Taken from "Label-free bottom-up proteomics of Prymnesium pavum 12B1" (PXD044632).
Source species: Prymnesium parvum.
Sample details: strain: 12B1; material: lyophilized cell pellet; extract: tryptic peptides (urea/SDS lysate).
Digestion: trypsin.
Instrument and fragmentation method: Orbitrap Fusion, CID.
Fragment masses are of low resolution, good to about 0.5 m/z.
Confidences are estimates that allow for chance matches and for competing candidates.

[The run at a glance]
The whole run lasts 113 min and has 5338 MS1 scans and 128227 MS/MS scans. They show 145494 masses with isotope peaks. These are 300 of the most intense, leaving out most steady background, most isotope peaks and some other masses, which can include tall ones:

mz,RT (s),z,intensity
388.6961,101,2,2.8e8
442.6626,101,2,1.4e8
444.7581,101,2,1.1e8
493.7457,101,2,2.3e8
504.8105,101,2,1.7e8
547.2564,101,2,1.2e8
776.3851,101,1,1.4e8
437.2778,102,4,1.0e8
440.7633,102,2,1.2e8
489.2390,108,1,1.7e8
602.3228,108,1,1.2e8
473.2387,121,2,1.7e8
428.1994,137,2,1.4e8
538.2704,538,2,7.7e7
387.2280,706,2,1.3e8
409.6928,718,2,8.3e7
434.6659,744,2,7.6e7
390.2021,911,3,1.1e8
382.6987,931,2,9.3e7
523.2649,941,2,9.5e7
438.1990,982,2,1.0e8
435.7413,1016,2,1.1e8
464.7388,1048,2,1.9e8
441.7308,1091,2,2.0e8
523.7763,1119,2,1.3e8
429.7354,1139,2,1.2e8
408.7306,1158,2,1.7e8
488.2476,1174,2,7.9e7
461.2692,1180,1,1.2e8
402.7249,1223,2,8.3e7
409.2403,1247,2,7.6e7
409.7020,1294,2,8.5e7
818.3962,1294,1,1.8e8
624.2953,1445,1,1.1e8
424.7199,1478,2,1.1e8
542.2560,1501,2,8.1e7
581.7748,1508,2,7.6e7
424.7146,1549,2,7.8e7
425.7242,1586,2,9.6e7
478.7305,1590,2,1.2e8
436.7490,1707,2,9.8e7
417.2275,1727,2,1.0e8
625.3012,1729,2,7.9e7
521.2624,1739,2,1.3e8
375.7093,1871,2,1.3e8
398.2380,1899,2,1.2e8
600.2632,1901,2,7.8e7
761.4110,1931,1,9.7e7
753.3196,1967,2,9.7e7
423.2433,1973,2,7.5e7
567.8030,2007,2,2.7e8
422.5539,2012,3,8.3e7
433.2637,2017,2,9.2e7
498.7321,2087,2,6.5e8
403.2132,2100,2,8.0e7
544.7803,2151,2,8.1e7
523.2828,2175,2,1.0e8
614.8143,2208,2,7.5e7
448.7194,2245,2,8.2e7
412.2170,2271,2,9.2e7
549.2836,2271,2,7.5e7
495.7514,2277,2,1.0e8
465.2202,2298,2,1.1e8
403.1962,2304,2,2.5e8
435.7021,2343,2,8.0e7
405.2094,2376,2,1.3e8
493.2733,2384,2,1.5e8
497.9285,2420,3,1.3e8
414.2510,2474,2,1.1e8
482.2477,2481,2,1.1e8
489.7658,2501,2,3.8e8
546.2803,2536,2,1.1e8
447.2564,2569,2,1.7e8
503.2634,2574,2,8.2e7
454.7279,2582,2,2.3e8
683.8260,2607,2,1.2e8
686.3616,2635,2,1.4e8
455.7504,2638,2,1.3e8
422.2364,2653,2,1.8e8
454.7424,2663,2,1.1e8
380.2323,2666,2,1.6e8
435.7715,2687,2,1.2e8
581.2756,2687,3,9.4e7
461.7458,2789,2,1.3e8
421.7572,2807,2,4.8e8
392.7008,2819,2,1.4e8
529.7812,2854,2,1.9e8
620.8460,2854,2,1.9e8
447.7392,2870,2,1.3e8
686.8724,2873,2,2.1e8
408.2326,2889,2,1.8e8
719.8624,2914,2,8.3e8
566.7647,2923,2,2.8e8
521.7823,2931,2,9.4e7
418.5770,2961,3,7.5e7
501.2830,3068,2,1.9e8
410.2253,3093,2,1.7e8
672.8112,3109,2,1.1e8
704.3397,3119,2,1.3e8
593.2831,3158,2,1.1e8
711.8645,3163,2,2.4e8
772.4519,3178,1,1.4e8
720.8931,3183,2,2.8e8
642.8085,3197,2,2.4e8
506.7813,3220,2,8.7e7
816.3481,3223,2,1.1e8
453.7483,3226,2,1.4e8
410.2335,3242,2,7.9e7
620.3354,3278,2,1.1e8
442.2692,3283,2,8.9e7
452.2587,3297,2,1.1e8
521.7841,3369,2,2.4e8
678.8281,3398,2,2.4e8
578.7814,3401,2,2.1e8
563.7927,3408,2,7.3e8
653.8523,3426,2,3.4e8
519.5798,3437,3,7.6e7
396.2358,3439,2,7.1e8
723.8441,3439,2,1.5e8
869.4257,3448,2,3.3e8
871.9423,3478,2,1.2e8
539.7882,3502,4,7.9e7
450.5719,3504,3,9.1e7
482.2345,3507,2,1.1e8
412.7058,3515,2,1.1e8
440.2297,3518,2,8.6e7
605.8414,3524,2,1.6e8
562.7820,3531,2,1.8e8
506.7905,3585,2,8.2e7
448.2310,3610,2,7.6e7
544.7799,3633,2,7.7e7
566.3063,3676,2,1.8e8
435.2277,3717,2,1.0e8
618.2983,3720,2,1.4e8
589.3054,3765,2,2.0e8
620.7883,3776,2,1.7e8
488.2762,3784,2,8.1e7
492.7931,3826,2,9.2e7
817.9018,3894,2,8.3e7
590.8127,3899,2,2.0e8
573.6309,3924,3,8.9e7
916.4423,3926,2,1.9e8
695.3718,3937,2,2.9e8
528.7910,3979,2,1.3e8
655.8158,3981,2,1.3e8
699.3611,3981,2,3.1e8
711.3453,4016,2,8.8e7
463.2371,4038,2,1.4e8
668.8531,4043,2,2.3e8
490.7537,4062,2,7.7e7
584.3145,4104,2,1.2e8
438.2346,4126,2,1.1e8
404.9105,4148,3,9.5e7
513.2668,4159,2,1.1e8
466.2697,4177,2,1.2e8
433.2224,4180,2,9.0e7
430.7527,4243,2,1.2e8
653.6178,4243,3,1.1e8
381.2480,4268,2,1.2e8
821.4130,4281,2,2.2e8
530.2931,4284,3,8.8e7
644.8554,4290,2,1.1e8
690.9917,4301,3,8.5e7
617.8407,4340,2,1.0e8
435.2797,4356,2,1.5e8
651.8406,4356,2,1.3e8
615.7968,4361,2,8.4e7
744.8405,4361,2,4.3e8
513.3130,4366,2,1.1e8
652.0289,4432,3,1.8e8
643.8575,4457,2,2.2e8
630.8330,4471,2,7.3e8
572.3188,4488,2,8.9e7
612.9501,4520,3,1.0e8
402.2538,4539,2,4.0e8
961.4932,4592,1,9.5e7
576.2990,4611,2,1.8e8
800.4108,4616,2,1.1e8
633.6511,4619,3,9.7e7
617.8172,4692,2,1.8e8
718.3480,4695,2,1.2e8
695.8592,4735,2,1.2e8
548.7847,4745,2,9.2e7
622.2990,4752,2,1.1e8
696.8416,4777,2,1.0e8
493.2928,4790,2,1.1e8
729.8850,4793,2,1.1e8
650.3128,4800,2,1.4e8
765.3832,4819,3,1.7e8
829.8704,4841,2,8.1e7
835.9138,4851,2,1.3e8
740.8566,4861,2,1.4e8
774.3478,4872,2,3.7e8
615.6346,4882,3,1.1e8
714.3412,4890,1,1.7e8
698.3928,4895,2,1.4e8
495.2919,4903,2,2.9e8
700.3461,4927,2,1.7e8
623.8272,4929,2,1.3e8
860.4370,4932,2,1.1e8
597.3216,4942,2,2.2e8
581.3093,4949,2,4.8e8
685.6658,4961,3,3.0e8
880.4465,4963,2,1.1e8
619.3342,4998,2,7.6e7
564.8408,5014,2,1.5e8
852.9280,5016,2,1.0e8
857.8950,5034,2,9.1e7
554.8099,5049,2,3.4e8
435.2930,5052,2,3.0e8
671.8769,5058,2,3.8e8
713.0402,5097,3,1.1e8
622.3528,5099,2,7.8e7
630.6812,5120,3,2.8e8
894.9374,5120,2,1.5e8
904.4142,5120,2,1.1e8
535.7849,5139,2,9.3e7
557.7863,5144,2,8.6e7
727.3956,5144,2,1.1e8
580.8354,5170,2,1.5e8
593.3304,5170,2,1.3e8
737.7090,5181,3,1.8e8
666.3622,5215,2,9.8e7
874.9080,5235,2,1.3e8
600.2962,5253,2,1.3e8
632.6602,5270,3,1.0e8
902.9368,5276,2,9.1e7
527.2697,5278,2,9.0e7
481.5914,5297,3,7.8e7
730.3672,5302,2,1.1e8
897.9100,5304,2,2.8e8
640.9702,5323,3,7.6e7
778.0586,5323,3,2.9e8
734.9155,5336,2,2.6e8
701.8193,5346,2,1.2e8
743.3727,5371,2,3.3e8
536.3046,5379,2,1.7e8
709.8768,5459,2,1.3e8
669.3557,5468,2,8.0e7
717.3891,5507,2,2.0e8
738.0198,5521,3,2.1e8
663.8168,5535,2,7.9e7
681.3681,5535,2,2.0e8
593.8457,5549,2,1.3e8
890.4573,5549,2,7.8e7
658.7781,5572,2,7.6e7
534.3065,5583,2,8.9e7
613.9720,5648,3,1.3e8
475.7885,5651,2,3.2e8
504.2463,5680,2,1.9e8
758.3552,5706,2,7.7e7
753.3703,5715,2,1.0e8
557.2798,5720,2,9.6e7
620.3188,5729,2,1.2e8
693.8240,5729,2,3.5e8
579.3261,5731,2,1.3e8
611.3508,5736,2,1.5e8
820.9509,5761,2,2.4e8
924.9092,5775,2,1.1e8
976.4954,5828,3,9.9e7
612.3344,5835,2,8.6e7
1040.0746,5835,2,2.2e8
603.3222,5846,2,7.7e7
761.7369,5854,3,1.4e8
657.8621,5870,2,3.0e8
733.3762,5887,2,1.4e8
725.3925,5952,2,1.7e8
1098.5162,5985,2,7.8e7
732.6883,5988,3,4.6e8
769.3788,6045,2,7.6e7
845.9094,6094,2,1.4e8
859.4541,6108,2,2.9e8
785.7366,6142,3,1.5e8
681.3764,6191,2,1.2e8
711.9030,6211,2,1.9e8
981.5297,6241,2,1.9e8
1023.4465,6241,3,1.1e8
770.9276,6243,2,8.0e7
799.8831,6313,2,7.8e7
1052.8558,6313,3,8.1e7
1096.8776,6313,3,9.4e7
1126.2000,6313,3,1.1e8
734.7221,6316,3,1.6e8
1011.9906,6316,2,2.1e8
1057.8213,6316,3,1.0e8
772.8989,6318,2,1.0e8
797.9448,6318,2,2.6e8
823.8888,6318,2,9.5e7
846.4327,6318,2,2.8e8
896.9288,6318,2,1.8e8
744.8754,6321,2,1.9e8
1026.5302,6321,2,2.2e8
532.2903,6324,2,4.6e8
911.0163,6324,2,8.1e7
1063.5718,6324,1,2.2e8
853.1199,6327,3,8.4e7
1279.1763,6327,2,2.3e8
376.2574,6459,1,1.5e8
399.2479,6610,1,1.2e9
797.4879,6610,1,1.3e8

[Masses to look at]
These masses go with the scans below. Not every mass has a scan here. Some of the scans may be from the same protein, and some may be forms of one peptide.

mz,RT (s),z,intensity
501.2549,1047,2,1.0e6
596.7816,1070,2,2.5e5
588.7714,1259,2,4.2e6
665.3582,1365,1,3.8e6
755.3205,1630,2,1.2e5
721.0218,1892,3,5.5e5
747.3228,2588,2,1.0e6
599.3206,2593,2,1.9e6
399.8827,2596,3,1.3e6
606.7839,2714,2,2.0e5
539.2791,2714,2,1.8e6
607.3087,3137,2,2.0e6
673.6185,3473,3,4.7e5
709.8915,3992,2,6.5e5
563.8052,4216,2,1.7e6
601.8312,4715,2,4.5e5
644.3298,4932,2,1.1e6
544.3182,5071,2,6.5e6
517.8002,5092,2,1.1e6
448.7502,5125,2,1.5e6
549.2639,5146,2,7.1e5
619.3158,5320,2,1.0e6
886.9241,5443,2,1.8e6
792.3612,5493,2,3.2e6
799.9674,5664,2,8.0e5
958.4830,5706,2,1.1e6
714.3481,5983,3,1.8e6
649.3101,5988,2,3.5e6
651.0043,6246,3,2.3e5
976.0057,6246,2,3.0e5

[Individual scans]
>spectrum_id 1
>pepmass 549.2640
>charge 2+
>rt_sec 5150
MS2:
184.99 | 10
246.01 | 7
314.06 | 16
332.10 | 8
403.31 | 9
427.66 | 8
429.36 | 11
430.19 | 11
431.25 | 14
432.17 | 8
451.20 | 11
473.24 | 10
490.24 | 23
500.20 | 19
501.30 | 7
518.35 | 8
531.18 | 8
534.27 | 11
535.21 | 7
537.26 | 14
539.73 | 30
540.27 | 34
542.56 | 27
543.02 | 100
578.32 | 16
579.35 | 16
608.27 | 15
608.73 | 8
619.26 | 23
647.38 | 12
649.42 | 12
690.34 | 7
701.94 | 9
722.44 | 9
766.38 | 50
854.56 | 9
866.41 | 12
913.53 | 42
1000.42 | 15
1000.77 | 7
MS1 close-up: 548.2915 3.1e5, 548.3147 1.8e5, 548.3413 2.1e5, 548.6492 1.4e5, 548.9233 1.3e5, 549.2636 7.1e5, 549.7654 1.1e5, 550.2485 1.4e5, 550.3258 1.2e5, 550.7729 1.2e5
Assignment: PSFFESLDR
Assignment confidence: almost certain
Ion assignments: 403.31 y3 +LDR; 490.24 y4 +S; 619.26 y5 +E; 766.38 y6 +F; 913.53 y7 +F; 1000.42 y8 +S; 184.99 b2 +PS; 332.10 b3 +F; 608.27 b5 +FE; 473.24 y4-NH3; 314.06 b3-H2O; 451.20 a4; 540.27 prec-H2O^2

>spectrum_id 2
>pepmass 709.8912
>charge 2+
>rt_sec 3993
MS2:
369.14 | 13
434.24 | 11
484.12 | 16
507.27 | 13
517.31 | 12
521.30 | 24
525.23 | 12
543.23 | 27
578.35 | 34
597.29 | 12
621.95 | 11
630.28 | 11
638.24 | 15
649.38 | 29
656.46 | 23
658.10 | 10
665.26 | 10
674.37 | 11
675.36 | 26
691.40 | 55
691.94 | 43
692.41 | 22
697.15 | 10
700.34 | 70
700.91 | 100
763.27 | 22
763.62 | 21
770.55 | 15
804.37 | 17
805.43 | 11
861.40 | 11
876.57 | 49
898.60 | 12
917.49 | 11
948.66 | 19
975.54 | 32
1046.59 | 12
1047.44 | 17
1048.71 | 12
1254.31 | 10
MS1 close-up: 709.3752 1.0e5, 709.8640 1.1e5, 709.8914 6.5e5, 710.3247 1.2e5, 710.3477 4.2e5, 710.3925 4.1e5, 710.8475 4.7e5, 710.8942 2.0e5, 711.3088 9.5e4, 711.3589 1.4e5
Assignment: ASTALVLNAGSSSLK
Assignment confidence: almost certain
Ion assignments: 434.24 y4; 521.30 y5 +S; 578.35 y6 +G; 649.38 y7 +A; 763.27 y8 +N; 876.57 y9 +L; 975.54 y10 +V; 674.37 y14^2; 543.23 b6; 656.46 b7 +L; 770.55 b8 +N; 898.60 b10 +AG; 525.23 b6-H2O; 700.91 prec-H2O^2

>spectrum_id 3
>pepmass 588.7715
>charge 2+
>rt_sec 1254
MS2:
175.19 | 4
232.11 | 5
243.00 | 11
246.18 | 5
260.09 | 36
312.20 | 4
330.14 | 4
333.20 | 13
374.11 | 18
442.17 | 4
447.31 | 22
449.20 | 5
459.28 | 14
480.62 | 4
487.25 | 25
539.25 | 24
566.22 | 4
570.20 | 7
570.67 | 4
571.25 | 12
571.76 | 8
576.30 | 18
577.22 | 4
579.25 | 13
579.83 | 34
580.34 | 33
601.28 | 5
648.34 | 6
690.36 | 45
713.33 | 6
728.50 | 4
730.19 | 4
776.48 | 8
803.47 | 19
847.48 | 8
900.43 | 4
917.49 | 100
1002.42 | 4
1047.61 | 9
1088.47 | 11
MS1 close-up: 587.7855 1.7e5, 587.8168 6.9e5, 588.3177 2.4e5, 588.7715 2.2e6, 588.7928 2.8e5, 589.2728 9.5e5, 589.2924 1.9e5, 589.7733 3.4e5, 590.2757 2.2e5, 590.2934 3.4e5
Assignment: VC(+57.02)NLNENSAR
Assignment confidence: almost certain
Ion assignments: 175.19 y1 +R; 246.18 y2 +A; 333.20 y3 +S; 447.31 y4 +N; 576.30 y5 +E; 690.36 y6 +N; 803.47 y7 +L; 917.49 y8 +N; 539.25 y9^2 +C(+57.02); 260.09 b2 +VC(+57.02); 374.11 b3 +N; 487.25 b4 +L; 601.28 b5 +N; 1002.42 b9; 900.43 y8-NH3; 713.33 b6-NH3; 232.11 a2; 459.28 a4 or y8^2; 579.83 prec-H2O^2; 577.22 y5+i

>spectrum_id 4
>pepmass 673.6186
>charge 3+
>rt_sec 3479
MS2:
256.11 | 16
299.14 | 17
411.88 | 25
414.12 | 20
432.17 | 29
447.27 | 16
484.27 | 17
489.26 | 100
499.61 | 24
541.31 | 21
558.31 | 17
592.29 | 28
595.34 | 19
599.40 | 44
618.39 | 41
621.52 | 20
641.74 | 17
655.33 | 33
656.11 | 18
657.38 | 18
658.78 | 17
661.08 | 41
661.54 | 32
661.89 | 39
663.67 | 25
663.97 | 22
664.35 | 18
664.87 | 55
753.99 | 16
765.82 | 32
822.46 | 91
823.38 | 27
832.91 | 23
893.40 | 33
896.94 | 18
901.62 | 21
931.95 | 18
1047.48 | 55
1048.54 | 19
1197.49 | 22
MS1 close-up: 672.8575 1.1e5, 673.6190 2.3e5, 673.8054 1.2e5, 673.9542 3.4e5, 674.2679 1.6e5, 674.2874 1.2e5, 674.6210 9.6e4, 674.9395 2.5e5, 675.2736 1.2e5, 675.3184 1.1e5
Assignment: GFETHGSSC(+57.02)YAFGEGPSTK
Assignment confidence: highly likely
Ion assignments: 432.17 y4; 489.26 y5 +G; 618.39 y6 +E; 822.46 y8 +FG; 411.88 y8^2; 893.40 y9 +A; 447.27 y9^2; 1197.49 b11; 599.40 b11^2; 765.82 b14^2 +FGE; 657.38 y7-H2O; 663.97 b12-H2O^2; 823.38 y8+i

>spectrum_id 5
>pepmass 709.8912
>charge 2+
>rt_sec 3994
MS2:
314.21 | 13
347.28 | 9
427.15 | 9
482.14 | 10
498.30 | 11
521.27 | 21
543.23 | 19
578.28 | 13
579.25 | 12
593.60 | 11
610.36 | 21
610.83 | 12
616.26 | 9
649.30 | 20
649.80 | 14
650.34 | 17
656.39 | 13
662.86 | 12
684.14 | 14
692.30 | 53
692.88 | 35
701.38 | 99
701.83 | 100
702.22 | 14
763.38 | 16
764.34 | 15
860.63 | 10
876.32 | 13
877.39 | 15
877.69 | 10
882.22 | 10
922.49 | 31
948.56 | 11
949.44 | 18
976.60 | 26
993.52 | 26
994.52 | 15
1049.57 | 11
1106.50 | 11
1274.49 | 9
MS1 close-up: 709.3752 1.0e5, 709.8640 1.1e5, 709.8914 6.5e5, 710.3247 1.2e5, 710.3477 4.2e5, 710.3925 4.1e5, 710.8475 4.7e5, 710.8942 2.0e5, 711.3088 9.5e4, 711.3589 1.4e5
The same precursor as scan 2 and at about the same time. Shared peaks include scan 2's b6, b7, y5, y6, y7, y8 and y9.
Assignment: ASTALVLNAGSSSLK
Assignment confidence: highly likely
Ion assignments: 347.28 y3 +SLK; 521.27 y5 +SS; 578.28 y6 +G; 649.30 y7 +A; 763.38 y8 +N; 876.32 y9 +L; 543.23 b6; 656.39 b7 +L; 701.83 prec-NH3^2

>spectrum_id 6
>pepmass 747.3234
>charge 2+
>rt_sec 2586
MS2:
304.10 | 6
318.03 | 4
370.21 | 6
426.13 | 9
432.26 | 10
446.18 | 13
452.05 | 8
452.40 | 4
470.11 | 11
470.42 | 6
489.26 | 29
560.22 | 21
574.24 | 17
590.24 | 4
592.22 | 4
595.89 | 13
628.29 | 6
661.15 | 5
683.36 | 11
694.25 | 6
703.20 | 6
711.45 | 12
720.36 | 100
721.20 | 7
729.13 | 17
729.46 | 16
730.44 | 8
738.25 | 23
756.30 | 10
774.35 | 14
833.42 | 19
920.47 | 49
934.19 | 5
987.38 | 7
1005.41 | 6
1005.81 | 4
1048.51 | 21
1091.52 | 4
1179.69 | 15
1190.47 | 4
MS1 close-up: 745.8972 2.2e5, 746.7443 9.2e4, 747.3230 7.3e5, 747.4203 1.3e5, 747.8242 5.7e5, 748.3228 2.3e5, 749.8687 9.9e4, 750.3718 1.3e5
Assignment: AGGEMQSIC(+57.02)AGGAER
Assignment confidence: almost certain
Ion assignments: 304.10 y2 +ER; 432.26 y4 +GA; 489.26 y5 +G; 560.22 y6 +A; 720.36 y7 +C(+57.02); 833.42 y8 +I; 920.47 y9 +S; 1048.51 y10 +Q; 1179.69 y11 +M; 590.24 y11^2; 683.36 y13^2 +GE; 446.18 b5; 574.24 b6 +Q; 661.15 b7 +S; 774.35 b8 +I; 1005.41 b10 +C(+57.02)A; 1190.47 b13 +GGA; 756.30 b8-H2O; 987.38 b10-H2O; 1091.52 a12; 738.25 prec-H2O^2; 721.20 y7+i

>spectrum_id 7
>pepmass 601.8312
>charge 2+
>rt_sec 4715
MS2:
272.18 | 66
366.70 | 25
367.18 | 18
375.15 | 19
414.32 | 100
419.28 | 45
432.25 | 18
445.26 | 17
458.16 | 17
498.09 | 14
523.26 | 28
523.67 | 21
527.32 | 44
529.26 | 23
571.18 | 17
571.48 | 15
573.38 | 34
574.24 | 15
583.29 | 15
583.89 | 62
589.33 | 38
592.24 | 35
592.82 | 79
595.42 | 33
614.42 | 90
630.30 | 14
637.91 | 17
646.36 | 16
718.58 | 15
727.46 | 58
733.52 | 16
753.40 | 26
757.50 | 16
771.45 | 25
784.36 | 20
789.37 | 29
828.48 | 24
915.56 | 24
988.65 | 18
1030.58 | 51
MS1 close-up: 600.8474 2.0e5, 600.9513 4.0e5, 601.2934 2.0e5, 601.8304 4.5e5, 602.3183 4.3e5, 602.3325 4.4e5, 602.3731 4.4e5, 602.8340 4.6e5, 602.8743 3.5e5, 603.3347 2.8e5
Assignment: TADSTLSLPGLK
Assignment confidence: almost certain
Ion assignments: 414.32 y4; 527.32 y5 +L; 614.42 y6 +S; 727.46 y7 +L; 828.48 y8 +T; 915.56 y9 +S; 1030.58 y10 +D; 375.15 b4; 589.33 b6 +TL; 789.37 b8 +SL; 458.16 b5-H2O; 571.18 b6-H2O; 771.45 b8-H2O; 592.82 prec-H2O^2

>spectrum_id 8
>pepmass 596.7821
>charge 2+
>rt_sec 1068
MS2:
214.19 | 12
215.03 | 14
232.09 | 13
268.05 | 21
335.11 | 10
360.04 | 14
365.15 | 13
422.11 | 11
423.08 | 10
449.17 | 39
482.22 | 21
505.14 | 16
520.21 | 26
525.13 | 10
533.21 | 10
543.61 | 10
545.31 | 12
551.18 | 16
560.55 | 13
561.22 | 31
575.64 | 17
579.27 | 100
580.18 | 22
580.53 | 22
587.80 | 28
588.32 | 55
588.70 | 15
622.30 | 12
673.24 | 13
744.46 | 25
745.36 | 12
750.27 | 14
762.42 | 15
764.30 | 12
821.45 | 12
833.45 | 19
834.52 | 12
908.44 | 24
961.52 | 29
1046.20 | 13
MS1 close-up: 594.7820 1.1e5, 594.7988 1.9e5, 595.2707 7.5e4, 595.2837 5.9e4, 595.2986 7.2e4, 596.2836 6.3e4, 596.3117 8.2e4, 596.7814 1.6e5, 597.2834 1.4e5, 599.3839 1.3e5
Assignment: AC(+57.02)QAELASQSK
Assignment confidence: almost certain
Ion assignments: 449.17 y4; 520.21 y5 +A; 762.42 y7 +EL; 833.45 y8 +A; 961.52 y9 +Q; 561.22 y10^2 +C(+57.02); 232.09 b2 +AC(+57.02); 360.04 b3 +Q; 673.24 b6 +AEL; 744.46 b7 or y7-H2O; 587.80 prec-H2O^2; 834.52 y8+i

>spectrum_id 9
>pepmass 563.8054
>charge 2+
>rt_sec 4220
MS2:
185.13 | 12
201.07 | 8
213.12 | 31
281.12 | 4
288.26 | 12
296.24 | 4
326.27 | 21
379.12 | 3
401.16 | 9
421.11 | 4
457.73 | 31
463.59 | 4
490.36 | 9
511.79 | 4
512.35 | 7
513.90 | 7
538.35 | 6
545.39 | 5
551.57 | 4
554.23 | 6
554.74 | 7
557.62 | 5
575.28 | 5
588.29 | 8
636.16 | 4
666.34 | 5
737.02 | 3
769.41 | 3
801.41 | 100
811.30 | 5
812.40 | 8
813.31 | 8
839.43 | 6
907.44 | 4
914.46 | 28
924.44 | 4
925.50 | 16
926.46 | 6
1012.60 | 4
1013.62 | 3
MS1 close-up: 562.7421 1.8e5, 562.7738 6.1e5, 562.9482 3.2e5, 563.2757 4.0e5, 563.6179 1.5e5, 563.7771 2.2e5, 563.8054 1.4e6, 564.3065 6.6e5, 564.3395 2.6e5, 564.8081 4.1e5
Assignment: IVLPEGDDLR
Assignment confidence: almost certain
Ion assignments: 288.26 y2 +LR; 575.28 y5 +GDD; 801.41 y7 +PE; 401.16 y7^2; 914.46 y8 +L; 457.73 y8^2; 213.12 b2 +IV; 326.27 b3 +L; 839.43 b8; 185.13 a2

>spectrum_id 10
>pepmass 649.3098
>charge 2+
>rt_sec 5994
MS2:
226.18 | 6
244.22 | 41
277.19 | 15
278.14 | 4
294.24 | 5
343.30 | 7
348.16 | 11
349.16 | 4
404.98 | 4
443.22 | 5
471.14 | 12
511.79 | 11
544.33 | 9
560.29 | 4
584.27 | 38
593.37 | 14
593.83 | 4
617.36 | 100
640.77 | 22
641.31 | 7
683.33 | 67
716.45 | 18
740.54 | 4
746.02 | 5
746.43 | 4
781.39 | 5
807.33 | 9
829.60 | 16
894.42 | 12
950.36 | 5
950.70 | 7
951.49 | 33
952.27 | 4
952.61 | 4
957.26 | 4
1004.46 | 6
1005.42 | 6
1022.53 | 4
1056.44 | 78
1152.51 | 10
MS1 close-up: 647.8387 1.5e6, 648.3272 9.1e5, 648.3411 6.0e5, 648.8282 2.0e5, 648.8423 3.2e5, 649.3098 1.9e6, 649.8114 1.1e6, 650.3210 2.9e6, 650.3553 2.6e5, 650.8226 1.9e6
Assignment: (+42.01)-AYAGSFDHLFK
Assignment confidence: highly likely
Ion assignments: 294.24 y2 +FK; 544.33 y4 +HL; 950.36 y8; 348.16 b3 +(+42.01)-AYA; 641.31 y5-H2O; 277.19 b2 or y2-NH3

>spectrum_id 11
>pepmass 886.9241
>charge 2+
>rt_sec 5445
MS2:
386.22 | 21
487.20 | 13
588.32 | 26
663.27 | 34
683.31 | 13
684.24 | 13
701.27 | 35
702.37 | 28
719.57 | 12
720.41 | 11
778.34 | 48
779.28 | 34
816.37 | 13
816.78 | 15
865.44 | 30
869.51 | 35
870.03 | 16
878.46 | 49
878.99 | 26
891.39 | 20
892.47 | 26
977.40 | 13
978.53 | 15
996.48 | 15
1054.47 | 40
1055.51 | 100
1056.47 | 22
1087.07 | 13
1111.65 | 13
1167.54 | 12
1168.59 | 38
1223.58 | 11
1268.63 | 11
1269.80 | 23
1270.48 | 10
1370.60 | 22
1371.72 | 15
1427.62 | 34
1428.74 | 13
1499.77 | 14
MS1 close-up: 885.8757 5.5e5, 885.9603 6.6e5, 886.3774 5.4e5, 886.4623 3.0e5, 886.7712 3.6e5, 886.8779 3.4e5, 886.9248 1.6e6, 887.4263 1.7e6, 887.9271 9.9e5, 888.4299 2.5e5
Assignment: AAGFGTTLYLDC(+57.02)VEQK
Assignment confidence: almost certain
Ion assignments: 663.27 y5; 778.34 y6 +D; 891.39 y7 +L; 1054.47 y8 +Y; 1167.54 y9 +L; 1268.63 y10 +T; 816.37 y14^2; 719.57 b8; 1270.48 b12; 487.20 b6-H2O; 588.32 b7-H2O; 701.27 b8-H2O; 977.40 b10-H2O; 386.22 b5-H2O or y3-H2O

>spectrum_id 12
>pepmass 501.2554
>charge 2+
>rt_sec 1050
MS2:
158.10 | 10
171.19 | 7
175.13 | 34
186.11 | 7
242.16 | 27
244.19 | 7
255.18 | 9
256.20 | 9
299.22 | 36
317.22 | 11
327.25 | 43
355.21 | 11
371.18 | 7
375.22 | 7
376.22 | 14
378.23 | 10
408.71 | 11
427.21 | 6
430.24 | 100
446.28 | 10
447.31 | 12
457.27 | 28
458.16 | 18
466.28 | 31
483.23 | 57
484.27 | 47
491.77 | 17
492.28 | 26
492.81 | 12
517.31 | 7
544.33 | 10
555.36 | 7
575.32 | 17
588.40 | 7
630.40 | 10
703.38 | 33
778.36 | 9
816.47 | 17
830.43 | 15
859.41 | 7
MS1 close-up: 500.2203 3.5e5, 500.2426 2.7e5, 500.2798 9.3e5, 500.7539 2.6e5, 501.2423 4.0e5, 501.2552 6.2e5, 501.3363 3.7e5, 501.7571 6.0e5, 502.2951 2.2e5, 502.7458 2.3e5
Assignment: NALQQAGGSR
Assignment confidence: highly likely
Ion assignments: 175.13 y1 +R; 376.22 y4 +GGS; 447.31 y5 +A; 575.32 y6 +Q; 703.38 y7 +Q; 816.47 y8 +L; 408.71 y8^2; 186.11 b2 +NA; 299.22 b3 +L; 427.21 b4 +Q; 555.36 b5 +Q; 244.19 y2-H2O; 430.24 y5-NH3; 158.10 a2 or y1-NH3; 492.28 prec-H2O^2

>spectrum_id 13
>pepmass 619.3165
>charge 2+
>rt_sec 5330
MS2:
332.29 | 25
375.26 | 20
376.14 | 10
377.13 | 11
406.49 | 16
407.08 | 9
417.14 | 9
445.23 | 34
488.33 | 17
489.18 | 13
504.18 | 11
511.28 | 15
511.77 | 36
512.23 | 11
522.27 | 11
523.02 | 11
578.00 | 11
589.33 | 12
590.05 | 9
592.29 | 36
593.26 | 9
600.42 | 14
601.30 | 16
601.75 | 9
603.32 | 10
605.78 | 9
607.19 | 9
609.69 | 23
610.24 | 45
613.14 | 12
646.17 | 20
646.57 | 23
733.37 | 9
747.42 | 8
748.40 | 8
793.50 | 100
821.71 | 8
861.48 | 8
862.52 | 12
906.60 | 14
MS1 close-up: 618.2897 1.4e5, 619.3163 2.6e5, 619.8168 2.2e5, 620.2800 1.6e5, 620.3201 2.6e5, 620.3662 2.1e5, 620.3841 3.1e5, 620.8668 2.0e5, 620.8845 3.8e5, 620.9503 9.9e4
Assignment: SDEIFGTIIDK
Assignment confidence: almost certain
Ion assignments: 375.26 y3 +IDK; 488.33 y4 +I; 589.33 y5 +T; 793.50 y7 +FG; 906.60 y8 +I; 332.29 b3 +SDE; 445.23 b4 +I; 592.29 b5 +F; 417.14 a4; 610.24 prec-H2O^2; 593.26 b5+i

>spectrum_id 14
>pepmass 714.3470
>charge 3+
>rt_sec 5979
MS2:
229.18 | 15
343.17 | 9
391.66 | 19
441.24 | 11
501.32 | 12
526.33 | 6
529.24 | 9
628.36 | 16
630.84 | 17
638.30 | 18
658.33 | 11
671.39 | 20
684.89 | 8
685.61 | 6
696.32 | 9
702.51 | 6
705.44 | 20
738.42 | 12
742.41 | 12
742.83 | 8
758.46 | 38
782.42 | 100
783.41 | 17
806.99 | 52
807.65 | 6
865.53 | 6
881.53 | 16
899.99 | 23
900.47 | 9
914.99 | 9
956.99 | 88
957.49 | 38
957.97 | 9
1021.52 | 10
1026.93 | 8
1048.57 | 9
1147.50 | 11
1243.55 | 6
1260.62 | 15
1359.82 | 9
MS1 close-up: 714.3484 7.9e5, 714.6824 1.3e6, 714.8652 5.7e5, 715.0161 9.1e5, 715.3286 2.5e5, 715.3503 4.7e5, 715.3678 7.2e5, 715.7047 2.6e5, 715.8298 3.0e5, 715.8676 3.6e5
Assignment: VENWEDLGFGIVPTNGHTR
Assignment confidence: almost certain
Ion assignments: 782.42 y7; 391.66 y7^2; 881.53 y8 +V; 441.24 y8^2; 526.33 y10^2 +GI; 628.36 y12^2 +GF; 684.89 y13^2 +L; 742.41 y14^2 +D; 806.99 y15^2 +E; 899.99 y16^2 +W; 956.99 y17^2 +N; 638.30 y17^3; 1021.52 y18^2 +E; 229.18 b2 +VE; 343.17 b3 +N; 529.24 b4 +W; 658.33 b5 +E; 1147.50 b10; 1260.62 b11 +I; 630.84 b11^2; 1359.82 b12 +V; 1243.55 b11-NH3; 671.39 b12-H2O^2; 501.32 a4; 783.41 y7+i

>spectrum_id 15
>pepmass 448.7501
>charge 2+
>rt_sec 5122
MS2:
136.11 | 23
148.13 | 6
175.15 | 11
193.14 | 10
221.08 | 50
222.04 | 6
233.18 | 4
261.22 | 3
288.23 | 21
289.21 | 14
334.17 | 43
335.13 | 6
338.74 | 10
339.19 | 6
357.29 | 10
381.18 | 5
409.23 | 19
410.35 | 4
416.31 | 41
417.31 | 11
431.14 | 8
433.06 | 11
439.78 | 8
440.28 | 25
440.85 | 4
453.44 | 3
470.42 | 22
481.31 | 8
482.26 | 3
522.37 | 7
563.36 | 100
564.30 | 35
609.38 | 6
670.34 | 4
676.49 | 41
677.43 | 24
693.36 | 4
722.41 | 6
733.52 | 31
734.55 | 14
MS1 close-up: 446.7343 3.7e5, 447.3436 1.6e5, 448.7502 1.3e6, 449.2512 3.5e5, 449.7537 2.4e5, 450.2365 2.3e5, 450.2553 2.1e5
Assignment: YGLFQLR
Assignment confidence: almost certain
Ion assignments: 175.15 y1 +R; 288.23 y2 +L; 416.31 y3 +Q; 563.36 y4 +F; 676.49 y5 +L; 338.74 y5^2; 733.52 y6 +G; 221.08 b2 +YG; 334.17 b3 +L; 481.31 b4 +F; 609.38 b5 +Q; 722.41 b6 +L; 193.14 a2; 439.78 prec-H2O^2; 417.31 y3+i; 482.26 b4+i; 564.30 y4+i; 677.43 y5+i; 734.55 y6+i

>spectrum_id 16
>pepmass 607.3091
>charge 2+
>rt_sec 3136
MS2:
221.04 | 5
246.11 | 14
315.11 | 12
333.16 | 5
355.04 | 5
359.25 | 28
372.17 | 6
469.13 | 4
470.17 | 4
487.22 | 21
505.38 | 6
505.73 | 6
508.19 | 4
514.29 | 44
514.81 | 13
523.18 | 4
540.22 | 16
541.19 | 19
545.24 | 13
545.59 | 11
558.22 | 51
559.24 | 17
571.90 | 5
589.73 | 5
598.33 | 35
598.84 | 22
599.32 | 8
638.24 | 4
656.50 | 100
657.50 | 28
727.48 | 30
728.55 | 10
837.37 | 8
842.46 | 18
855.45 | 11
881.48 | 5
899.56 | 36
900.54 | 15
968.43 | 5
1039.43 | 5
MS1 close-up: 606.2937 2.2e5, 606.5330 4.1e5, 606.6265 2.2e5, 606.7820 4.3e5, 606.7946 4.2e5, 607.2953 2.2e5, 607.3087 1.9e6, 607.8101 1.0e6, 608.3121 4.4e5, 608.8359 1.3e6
Assignment: ADQGDAPSILAR
Assignment confidence: almost certain
Ion assignments: 246.11 y2 +AR; 359.25 y3 +L; 656.50 y6 +PSI; 727.48 y7 +A; 842.46 y8 +D; 899.56 y9 +G; 514.29 y10^2 +Q; 571.90 y11^2 +D; 315.11 b3 +ADQ; 372.17 b4 +G; 487.22 b5 +D; 558.22 b6 +A; 855.45 b9 +PSI; 968.43 b10 +L; 1039.43 b11 +A; 881.48 y9-H2O; 505.38 y10-H2O^2; 355.04 b4-NH3; 469.13 b5-H2O; 540.22 b6-H2O; 541.19 b6-NH3; 638.24 b7-NH3; 837.37 b9-H2O; 598.33 prec-H2O^2; 657.50 y6+i; 728.55 y7+i; 900.54 y9+i

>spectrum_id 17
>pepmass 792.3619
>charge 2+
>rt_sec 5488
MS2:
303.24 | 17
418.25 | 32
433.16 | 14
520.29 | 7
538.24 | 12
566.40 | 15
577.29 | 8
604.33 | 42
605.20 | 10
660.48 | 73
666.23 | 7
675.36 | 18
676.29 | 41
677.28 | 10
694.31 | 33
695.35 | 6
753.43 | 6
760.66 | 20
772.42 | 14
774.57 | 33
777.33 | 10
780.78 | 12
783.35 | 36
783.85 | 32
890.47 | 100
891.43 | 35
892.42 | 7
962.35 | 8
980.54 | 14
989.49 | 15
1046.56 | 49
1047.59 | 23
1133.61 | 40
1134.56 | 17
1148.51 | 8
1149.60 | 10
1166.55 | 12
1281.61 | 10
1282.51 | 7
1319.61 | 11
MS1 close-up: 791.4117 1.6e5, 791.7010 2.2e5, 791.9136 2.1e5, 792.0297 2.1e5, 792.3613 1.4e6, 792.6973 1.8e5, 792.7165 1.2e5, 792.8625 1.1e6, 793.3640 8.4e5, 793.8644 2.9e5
Assignment: YTWSGVTNAWDAGR
Assignment confidence: almost certain
Ion assignments: 303.24 y3 +AGR; 418.25 y4 +D; 604.33 y5 +W; 675.36 y6 +A; 890.47 y8 +TN; 989.49 y9 +V; 1046.56 y10 +G; 1133.61 y11 +S; 1319.61 y12 +W; 660.48 y12^2; 538.24 b4; 694.31 b6 +GV; 980.54 b9 +TNA; 1166.55 b10 +W; 1281.61 b11 +D; 772.42 y7-NH3; 433.16 b3-H2O; 520.29 b4-H2O; 577.29 b5-H2O; 676.29 b6-H2O; 777.33 b7-H2O; 1148.51 b10-H2O; 1149.60 b10-NH3; 666.23 a6; 783.35 prec-H2O^2; 605.20 y5+i; 677.28 b6-H2O+i; 695.35 b6+i; 891.43 y8+i; 1047.59 y10+i; 1134.56 y11+i; 1282.51 b11+i

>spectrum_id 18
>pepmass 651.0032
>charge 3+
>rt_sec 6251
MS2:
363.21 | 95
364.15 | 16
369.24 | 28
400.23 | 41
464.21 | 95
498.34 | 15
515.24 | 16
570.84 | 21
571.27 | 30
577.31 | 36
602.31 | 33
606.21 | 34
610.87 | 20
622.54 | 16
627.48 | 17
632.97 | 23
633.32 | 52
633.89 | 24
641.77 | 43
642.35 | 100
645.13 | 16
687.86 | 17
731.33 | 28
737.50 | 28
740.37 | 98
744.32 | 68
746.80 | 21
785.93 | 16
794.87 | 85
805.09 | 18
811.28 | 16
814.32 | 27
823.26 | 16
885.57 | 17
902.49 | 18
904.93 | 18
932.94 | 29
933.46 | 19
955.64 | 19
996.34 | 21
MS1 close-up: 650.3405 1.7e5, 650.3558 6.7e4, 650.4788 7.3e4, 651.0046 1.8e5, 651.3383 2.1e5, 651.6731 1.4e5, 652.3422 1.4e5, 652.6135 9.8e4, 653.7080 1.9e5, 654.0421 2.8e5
Assignment: AALSGTAAQALGGAAYLTGMR
Assignment confidence: highly likely
Ion assignments: 363.21 y3 +GMR; 464.21 y4 +T; 577.31 y5 +L; 740.37 y6 +Y; 811.28 y7 +A; 805.09 y17^2; 904.93 y19^2 +LS; 400.23 b5; 955.64 b11; 571.27 b14^2 +GGA; 606.21 b15^2 +A; 687.86 b16^2 +Y; 744.32 b17^2 +L; 794.87 b18^2 +T; 785.93 b18-H2O^2; 645.13 prec-H2O^3; 364.15 y3+i

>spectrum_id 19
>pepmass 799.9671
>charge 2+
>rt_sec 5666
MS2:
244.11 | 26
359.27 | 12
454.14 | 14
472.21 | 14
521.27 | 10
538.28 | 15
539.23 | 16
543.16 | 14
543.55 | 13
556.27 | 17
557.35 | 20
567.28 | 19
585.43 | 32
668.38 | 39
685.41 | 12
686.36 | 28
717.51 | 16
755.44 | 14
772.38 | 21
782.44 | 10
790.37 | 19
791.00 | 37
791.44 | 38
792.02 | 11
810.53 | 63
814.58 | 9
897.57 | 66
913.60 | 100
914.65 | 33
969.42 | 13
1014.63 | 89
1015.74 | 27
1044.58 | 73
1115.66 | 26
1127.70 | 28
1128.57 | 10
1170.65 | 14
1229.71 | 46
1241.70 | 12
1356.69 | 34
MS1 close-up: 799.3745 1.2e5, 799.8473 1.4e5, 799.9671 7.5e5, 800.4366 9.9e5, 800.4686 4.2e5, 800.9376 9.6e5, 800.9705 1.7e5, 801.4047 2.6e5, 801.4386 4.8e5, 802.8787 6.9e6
Assignment: VGSDLITPVGSSIIIK
Assignment confidence: highly likely
Ion assignments: 717.51 y7; 913.60 y9 +PV; 1014.63 y10 +T; 1127.70 y11 +I; 244.11 b3 +VGS; 359.27 b4 +D; 472.21 b5 +L; 585.43 b6 +I; 686.36 b7 +T; 454.14 b5-H2O; 567.28 b6-H2O; 668.38 b7-H2O; 557.35 a6; 755.44 a8; 791.44 prec-H2O^2; 914.65 y9+i; 1015.74 y10+i; 1128.57 y11+i

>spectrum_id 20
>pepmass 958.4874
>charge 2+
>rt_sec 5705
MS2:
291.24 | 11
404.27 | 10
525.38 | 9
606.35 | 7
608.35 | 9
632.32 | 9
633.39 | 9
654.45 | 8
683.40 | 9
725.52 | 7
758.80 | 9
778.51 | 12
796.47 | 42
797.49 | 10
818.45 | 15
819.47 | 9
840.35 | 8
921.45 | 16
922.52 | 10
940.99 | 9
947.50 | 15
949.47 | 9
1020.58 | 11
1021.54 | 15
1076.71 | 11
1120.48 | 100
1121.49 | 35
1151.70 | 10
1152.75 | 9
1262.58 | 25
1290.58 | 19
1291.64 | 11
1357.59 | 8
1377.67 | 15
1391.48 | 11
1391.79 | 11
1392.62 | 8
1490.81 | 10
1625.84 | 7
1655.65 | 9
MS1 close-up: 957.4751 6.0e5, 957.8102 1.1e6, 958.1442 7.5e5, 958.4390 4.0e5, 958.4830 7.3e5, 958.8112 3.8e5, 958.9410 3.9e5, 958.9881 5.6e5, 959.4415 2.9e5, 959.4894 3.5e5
Assignment: LAGAIVTGLPADDFEAAER
Assignment confidence: highly likely
Ion assignments: 1120.48 y10; 1290.58 y12 +GL; 1391.79 y13 +T; 1490.81 y14 +V; 525.38 b6; 683.40 b8 +TG; 796.47 b9 +L; 608.35 b7-H2O; 778.51 b9-H2O; 949.47 prec-H2O^2; 797.49 b9+i; 1121.49 y10+i; 1291.64 y12+i; 1392.62 y13+i

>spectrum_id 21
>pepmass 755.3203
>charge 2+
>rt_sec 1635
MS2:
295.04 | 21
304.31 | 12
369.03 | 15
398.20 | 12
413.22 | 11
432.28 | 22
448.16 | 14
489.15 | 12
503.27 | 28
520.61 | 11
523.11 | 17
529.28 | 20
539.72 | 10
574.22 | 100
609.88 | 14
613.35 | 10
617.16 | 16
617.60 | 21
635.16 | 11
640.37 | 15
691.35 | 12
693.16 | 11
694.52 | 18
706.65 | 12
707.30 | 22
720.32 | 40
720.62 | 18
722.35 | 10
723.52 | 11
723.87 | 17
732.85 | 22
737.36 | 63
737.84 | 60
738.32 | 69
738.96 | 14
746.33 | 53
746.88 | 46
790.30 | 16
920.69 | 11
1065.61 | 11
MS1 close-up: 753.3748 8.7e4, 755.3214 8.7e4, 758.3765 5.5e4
Relative to scan 6, the neutral mass is about 15.99 Da heavier. Shared peaks include that scan's y2, y4, y5, y7 and y9. Shifted by that mass, divided by the ion's charge: scan 6's b8 to 790.30, y13^2 to 691.35.
Assignment: AGGEM(+15.99)QSIC(+57.02)AGGAER
Assignment confidence: highly likely
Ion assignments: 304.31 y2 +ER; 432.28 y4 +GA; 489.15 y5 +G; 720.32 y7 +C(+57.02)A; 920.69 y9 +SI; 691.35 y13^2; 790.30 b8; 746.33 prec-H2O^2

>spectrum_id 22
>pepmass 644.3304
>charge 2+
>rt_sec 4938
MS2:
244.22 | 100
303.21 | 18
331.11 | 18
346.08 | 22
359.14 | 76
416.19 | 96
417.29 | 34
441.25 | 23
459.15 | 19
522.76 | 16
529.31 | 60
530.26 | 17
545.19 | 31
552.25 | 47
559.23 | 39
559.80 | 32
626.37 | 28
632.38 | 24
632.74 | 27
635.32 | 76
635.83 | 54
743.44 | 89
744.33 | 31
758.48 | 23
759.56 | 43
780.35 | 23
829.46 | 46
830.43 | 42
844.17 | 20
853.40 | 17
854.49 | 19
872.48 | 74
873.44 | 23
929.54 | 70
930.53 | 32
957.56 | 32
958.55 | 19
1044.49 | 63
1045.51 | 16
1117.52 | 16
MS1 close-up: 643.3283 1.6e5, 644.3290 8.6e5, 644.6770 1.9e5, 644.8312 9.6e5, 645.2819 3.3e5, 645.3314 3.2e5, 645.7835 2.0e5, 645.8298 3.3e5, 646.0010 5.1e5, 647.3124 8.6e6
Assignment: GLC(+57.02)DVTLLGDPK
Assignment confidence: almost certain
Ion assignments: 244.22 y2 +PK; 359.14 y3 +D; 416.19 y4 +G; 529.31 y5 +L; 743.44 y7 +TL; 957.56 y9 +DV; 1117.52 y10 +C(+57.02); 559.23 y10^2; 331.11 b3 +GLC(+57.02); 545.19 b5 +DV; 872.48 b8 +TLL; 929.54 b9 +G; 1044.49 b10 +D; 854.49 b8-H2O; 303.21 a3; 635.32 prec-H2O^2; 417.29 y4+i; 530.26 y5+i; 744.33 y7+i; 873.44 b8+i; 930.53 b9+i; 958.55 y9+i; 1045.51 b10+i

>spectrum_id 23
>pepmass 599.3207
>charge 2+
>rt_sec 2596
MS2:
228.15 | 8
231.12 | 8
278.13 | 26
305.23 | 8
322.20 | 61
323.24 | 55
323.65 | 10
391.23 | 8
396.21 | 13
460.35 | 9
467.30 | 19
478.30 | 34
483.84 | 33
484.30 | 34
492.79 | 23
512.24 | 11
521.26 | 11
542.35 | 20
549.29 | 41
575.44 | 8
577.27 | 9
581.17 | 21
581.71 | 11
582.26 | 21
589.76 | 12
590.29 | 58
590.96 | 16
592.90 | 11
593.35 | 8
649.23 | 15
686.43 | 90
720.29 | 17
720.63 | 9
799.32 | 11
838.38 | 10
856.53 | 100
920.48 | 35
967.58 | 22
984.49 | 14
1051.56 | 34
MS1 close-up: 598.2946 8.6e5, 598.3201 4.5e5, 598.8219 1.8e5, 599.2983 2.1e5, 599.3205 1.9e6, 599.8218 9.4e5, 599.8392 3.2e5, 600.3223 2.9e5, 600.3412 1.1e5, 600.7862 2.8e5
Assignment: GGVQGIHASIMK
Assignment confidence: almost certain
Ion assignments: 278.13 y2 +MK; 391.23 y3 +I; 478.30 y4 +S; 549.29 y5 +A; 686.43 y6 +H; 799.32 y7 +I; 856.53 y8 +G; 984.49 y9 +Q; 492.79 y9^2; 542.35 y10^2 +V; 512.24 b6; 649.23 b7 +H; 720.29 b8 +A; 920.48 b10 +SI; 1051.56 b11 +M; 838.38 y8-H2O; 967.58 y9-NH3; 590.29 prec-H2O^2

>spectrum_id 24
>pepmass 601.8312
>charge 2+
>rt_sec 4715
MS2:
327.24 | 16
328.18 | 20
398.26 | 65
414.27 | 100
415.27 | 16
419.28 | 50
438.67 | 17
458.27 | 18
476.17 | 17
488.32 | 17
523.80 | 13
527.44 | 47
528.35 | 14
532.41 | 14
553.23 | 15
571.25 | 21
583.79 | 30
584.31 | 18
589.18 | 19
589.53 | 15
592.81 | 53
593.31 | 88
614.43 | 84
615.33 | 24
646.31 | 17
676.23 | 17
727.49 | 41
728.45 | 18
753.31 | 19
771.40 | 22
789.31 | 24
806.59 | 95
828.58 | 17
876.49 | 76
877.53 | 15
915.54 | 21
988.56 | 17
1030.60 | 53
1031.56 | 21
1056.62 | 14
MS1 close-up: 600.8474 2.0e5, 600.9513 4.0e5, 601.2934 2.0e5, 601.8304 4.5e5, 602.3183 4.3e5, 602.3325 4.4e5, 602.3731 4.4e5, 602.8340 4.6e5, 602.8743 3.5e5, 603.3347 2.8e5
The same precursor as scan 7 and at about the same time. Recurring here: that scan's b8, y4, y5, y6, y7, y8, y9 and y10.
Assignment: TADSTLSLPGLK
Assignment confidence: almost certain
Ion assignments: 414.27 y4; 527.44 y5 +L; 614.43 y6 +S; 727.49 y7 +L; 828.58 y8 +T; 915.54 y9 +S; 1030.60 y10 +D; 476.17 b5; 589.18 b6 +L; 676.23 b7 +S; 789.31 b8 +L; 1056.62 b11 +PGL; 571.25 b6-H2O; 771.40 b8-H2O; 458.27 b5-H2O or y9^2; 593.31 prec-H2O^2; 415.27 y4+i; 528.35 y5+i; 615.33 y6+i; 728.45 y7+i; 1031.56 y10+i

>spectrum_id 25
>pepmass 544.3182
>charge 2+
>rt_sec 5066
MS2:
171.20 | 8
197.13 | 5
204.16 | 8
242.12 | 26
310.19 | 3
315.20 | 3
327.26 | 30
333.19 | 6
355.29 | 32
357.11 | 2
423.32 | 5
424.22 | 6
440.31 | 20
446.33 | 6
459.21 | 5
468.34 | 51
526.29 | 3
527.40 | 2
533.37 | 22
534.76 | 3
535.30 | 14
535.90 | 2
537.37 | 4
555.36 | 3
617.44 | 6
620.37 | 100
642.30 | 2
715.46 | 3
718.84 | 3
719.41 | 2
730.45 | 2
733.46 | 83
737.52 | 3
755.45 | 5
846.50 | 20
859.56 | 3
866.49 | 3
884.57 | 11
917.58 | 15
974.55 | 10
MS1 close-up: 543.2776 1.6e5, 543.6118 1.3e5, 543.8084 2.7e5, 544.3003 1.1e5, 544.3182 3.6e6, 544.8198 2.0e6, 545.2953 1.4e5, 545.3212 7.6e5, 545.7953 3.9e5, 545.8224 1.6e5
Assignment: LGALLSSLEGK
Assignment confidence: almost certain
Ion assignments: 204.16 y2 +GK; 333.19 y3 +E; 446.33 y4 +L; 533.37 y5 +S; 620.37 y6 +S; 733.46 y7 +L; 846.50 y8 +L; 917.58 y9 +A; 974.55 y10 +G; 171.20 b2 +LG; 242.12 b3 +A; 355.29 b4 +L; 468.34 b5 +L; 555.36 b6 +S; 642.30 b7 +S; 755.45 b8 +L; 884.57 b9 +E; 315.20 y3-H2O; 715.46 y7-H2O; 537.37 b6-H2O; 737.52 b8-H2O; 866.49 b9-H2O; 327.26 a4; 440.31 a5; 535.30 prec-H2O^2

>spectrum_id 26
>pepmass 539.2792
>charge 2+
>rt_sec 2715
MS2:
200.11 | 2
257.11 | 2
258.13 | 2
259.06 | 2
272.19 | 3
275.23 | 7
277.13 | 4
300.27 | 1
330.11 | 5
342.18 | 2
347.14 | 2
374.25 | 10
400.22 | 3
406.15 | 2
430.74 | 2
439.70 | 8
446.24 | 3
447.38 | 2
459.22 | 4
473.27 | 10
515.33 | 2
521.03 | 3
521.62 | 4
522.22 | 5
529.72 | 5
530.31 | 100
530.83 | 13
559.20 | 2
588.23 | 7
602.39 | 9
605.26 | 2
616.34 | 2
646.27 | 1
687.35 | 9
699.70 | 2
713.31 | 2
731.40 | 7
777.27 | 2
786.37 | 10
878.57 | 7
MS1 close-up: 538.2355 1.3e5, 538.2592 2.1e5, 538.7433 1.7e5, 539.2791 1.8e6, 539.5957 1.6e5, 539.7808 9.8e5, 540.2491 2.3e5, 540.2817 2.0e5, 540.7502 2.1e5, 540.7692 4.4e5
Assignment: QAFEEVVQK
Assignment confidence: almost certain
Ion assignments: 275.23 y2 +QK; 374.25 y3 +V; 473.27 y4 +V; 602.39 y5 +E; 731.40 y6 +E; 878.57 y7 +F; 439.70 y7^2; 200.11 b2 +QA; 347.14 b3 +F; 605.26 b5 +EE; 330.11 b3-NH3; 459.22 b4-NH3; 588.23 b5-NH3; 687.35 b6-NH3; 786.37 b7-NH3; 530.31 prec-H2O^2

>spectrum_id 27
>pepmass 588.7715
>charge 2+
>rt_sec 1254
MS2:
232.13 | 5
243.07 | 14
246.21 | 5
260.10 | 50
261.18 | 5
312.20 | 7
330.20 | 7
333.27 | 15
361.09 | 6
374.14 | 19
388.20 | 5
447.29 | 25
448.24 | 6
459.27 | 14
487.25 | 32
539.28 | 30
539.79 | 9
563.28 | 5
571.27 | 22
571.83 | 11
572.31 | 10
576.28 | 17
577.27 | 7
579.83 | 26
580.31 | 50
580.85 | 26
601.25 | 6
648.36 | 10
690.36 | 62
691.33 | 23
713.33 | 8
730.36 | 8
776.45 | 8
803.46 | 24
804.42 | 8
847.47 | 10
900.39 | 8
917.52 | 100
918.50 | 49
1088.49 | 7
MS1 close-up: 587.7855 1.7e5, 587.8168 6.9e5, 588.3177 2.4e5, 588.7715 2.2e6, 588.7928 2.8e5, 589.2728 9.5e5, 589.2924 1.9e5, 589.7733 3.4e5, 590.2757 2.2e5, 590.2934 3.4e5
The same precursor as scan 3 and at about the same time. The peaks in common include scan 3's y2, y3, y4, y5, y6, y7, y8 and y9^2.
Assignment: VC(+57.02)NLNENSAR
Assignment confidence: almost certain
Ion assignments: 246.21 y2 +AR; 333.27 y3 +S; 447.29 y4 +N; 576.28 y5 +E; 690.36 y6 +N; 803.46 y7 +L; 917.52 y8 +N; 539.28 y9^2 +C(+57.02); 260.10 b2 +VC(+57.02); 374.14 b3 +N; 487.25 b4 +L; 601.25 b5 +N; 730.36 b6 +E; 900.39 y8-NH3; 713.33 b6-NH3; 232.13 a2; 459.27 a4 or y8^2; 579.83 prec-H2O^2; 448.24 y4+i; 577.27 y5+i; 691.33 y6+i; 804.42 y7+i; 918.50 y8+i

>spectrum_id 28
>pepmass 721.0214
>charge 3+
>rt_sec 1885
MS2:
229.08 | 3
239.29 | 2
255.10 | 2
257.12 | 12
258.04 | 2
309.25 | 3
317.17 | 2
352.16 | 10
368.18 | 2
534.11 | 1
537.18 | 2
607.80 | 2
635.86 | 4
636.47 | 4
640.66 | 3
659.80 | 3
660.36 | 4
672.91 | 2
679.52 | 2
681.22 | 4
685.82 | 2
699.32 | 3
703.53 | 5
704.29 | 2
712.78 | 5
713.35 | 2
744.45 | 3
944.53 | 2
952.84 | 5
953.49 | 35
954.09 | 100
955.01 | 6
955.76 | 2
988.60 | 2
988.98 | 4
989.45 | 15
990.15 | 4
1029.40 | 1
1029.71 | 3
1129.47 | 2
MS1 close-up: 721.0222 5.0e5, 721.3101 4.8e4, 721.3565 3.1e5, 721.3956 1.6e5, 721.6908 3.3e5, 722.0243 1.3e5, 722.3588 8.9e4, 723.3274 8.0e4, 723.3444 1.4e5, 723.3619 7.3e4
Assignment: none found

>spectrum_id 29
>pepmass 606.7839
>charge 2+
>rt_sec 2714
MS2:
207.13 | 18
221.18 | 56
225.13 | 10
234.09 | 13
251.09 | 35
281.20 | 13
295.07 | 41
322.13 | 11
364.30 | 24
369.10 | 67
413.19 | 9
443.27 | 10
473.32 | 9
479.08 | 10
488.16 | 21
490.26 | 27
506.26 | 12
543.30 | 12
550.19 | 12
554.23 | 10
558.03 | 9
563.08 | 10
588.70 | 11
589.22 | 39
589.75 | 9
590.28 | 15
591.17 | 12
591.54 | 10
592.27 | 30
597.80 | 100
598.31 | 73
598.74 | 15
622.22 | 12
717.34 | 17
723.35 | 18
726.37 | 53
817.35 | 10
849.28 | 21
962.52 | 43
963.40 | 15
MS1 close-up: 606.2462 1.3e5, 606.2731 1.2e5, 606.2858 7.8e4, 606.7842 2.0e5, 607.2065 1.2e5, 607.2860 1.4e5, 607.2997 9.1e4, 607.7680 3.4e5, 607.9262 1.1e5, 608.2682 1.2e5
Assignment: LHIDEDSPMR
Assignment confidence: almost certain
Ion assignments: 490.26 y4; 849.28 y7 +DED; 962.52 y8 +I; 550.19 y9^2 +H; 251.09 b2 +LH; 364.30 b3 +I; 479.08 b4 +D; 723.35 b6 +ED; 717.34 y6-NH3; 597.80 prec-H2O^2; 963.40 y8+i

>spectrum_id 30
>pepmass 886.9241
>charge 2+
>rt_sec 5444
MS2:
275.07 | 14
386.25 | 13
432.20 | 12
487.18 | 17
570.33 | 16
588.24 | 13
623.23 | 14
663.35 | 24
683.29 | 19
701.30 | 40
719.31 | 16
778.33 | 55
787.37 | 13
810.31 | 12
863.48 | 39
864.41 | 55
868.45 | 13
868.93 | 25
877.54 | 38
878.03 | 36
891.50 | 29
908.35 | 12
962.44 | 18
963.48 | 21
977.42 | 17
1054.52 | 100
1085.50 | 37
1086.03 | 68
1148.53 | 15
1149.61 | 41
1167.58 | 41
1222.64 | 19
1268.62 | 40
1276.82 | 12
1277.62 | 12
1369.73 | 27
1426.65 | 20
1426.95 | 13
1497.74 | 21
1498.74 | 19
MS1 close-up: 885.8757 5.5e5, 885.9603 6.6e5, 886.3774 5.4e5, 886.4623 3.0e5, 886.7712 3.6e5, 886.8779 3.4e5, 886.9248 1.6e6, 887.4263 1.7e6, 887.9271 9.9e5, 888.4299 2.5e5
The same precursor as scan 11 and at about the same time. Shared peaks include that scan's b8, y5, y6, y7, y8, y9 and y10.
Assignment: AAGFGTTLYLDC(+57.02)VEQK
Assignment confidence: almost certain
Ion assignments: 275.07 y2 +QK; 663.35 y5 +C(+57.02)VE; 778.33 y6 +D; 891.50 y7 +L; 1054.52 y8 +Y; 1167.58 y9 +L; 1268.62 y10 +T; 1369.73 y11 +T; 1426.65 y12 +G; 787.37 y13^2 +F; 719.31 b8; 1498.74 b14; 487.18 b6-H2O; 588.24 b7-H2O; 701.30 b8-H2O; 864.41 b9-H2O; 386.25 b5-H2O or y3-H2O; 877.54 prec-H2O^2

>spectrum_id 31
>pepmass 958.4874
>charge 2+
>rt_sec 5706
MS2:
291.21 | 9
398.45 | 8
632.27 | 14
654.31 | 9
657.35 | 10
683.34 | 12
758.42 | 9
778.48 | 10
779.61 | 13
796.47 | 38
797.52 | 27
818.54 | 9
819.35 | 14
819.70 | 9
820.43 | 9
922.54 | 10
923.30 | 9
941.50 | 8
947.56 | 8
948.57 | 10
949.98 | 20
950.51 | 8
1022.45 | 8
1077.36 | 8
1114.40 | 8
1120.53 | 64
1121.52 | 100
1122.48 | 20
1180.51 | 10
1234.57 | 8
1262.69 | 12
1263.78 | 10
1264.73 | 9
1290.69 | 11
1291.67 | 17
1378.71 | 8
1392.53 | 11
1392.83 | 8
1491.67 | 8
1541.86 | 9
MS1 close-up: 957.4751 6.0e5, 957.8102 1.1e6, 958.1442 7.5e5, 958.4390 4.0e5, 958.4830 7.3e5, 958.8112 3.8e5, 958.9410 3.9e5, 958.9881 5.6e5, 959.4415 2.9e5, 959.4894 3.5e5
Same precursor as scan 20 and at about the same time. Recurring here: that scan's b8, b9, y10 and y12.
Assignment: LAGAIVTGLPADDFEAAER
Assignment confidence: about even
Ion assignments: 1120.53 y10; 1290.69 y12 +GL; 683.34 b8; 796.47 b9 +L; 1541.86 b16; 819.35 y7-H2O; 778.48 b9-H2O; 947.56 b11-NH3; 398.45 a5

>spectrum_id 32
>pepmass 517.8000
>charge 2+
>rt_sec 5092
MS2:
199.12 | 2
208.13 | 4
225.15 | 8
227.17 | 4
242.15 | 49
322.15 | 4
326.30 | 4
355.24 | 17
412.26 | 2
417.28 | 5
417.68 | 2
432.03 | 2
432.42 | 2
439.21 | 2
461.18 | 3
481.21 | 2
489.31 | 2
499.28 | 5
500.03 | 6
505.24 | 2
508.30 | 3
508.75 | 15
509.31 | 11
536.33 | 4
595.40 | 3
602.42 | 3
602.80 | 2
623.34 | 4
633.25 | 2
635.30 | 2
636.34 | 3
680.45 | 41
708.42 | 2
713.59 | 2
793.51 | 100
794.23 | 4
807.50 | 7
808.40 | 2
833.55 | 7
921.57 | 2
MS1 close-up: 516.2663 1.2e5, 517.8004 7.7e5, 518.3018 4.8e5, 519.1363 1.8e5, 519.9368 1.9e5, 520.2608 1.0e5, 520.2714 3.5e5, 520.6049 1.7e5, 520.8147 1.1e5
Assignment: LQLGSTLFR
Assignment confidence: almost certain
Ion assignments: 322.15 y2 +FR; 536.33 y4 +TL; 623.34 y5 +S; 680.45 y6 +G; 793.51 y7 +L; 461.18 y8^2 +Q; 242.15 b2 +LQ; 355.24 b3 +L; 412.26 b4 +G; 499.28 b5 +S; 417.28 y3-H2O; 225.15 b2-NH3; 508.75 prec-H2O^2

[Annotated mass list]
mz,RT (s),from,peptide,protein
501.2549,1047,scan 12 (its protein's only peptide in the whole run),NALQQAGGSR,Myosin motor domain-containing protein (A0AB34JZ98) (rests on one peptide)
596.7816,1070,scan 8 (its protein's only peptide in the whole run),AC(+57.02)QAELASQSK,RNA-polymerase II-associated protein 3-like C-terminal domain-containing protein (A0AB34JRG6) (rests on one peptide)
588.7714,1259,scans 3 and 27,VC(+57.02)NLNENSAR,Branched-chain-amino-acid transaminase (A0AB34IZP2)
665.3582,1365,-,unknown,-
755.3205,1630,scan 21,AGGEM(+15.99)QSIC(+57.02)AGGAER,Probable acetate kinase (A0AB34IU47)
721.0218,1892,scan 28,unknown,-
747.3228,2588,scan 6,AGGEMQSIC(+57.02)AGGAER,Probable acetate kinase (A0AB34IU47)
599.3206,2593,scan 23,GGVQGIHASIMK,Branched-chain-amino-acid transaminase (A0AB34IZP2)
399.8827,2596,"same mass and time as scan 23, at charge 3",GGVQGIHASIMK,Branched-chain-amino-acid transaminase (A0AB34IZP2)
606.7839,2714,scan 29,LHIDEDSPMR,Uncharacterized protein (A0AB34K044)
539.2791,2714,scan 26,QAFEEVVQK,Uncharacterized protein (A0AB34JQK9)
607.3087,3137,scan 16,ADQGDAPSILAR,Probable acetate kinase (A0AB34IU47)
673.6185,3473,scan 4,GFETHGSSC(+57.02)YAFGEGPSTK,C-type lectin domain-containing protein (A0AB34IWJ8)
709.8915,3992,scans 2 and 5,ASTALVLNAGSSSLK,Probable acetate kinase (A0AB34IU47)
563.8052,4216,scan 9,IVLPEGDDLR,Probable acetate kinase (A0AB34IU47)
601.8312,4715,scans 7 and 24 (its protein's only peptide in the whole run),TADSTLSLPGLK,Major facilitator superfamily (MFS) profile domain-containing protein (A0AB34JPD0) (rests on one peptide)
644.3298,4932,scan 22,GLC(+57.02)DVTLLGDPK,Probable acetate kinase (A0AB34IU47)
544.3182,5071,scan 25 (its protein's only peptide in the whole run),LGALLSSLEGK,60S acidic ribosomal protein P2 (A0AB34IXY2) (rests on one peptide)
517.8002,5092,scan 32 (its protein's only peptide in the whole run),LQLGSTLFR,Protein O-GlcNAc transferase (A0AB34JFN6) (rests on one peptide)
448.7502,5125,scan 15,YGLFQLR,Probable acetate kinase (A0AB34IU47)
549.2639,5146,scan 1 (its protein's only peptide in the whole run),PSFFESLDR,Uncharacterized protein (A0AB34IGJ2) (rests on one peptide)
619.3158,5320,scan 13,SDEIFGTIIDK,Probable acetate kinase (A0AB34IU47)
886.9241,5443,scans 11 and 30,AAGFGTTLYLDC(+57.02)VEQK,Branched-chain-amino-acid transaminase (A0AB34IZP2)
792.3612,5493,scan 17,YTWSGVTNAWDAGR,Branched-chain-amino-acid transaminase (A0AB34IZP2)
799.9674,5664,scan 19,VGSDLITPVGSSIIIK,Uncharacterized protein (A0AB34IJT5)
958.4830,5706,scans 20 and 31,LAGAIVTGLPADDFEAAER,a variant or close relative of Probable acetate kinase (A0AB34IU47)
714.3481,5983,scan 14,VENWEDLGFGIVPTNGHTR,Branched-chain-amino-acid transaminase (A0AB34IZP2)
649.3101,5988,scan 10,(+42.01)-AYAGSFDHLFK,Uncharacterized protein (A0AB34JQK9)
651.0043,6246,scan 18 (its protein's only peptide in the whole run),AALSGTAAQALGGAAYLTGMR,Uncharacterized protein (A0AB34J090) (rests on one peptide)
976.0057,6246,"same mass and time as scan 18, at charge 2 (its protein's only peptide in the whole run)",AALSGTAAQALGGAAYLTGMR,Uncharacterized protein (A0AB34J090) (rests on one peptide)

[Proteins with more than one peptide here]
- Scans 2, 5, 6, 9, 13, 15, 16, 20, 21 and 22: 8 peptides of Probable acetate kinase (AB1Y20_007935, A0AB34IU47) or of its close relatives. Scan 31 may belong here too.
- Scans 3, 11, 14, 17, 23, 27 and 30: 5 peptides of Branched-chain-amino-acid transaminase (AB1Y20_004590, A0AB34IZP2). These scans cover residues 57-89, 127-136, 215-226 and 257-272 of its 392 residues.
- Scans 10 and 26: 2 peptides of Uncharacterized protein (AB1Y20_018665, A0AB34JQK9). These scans cover residues 2-12 and 162-170 of its 204 residues.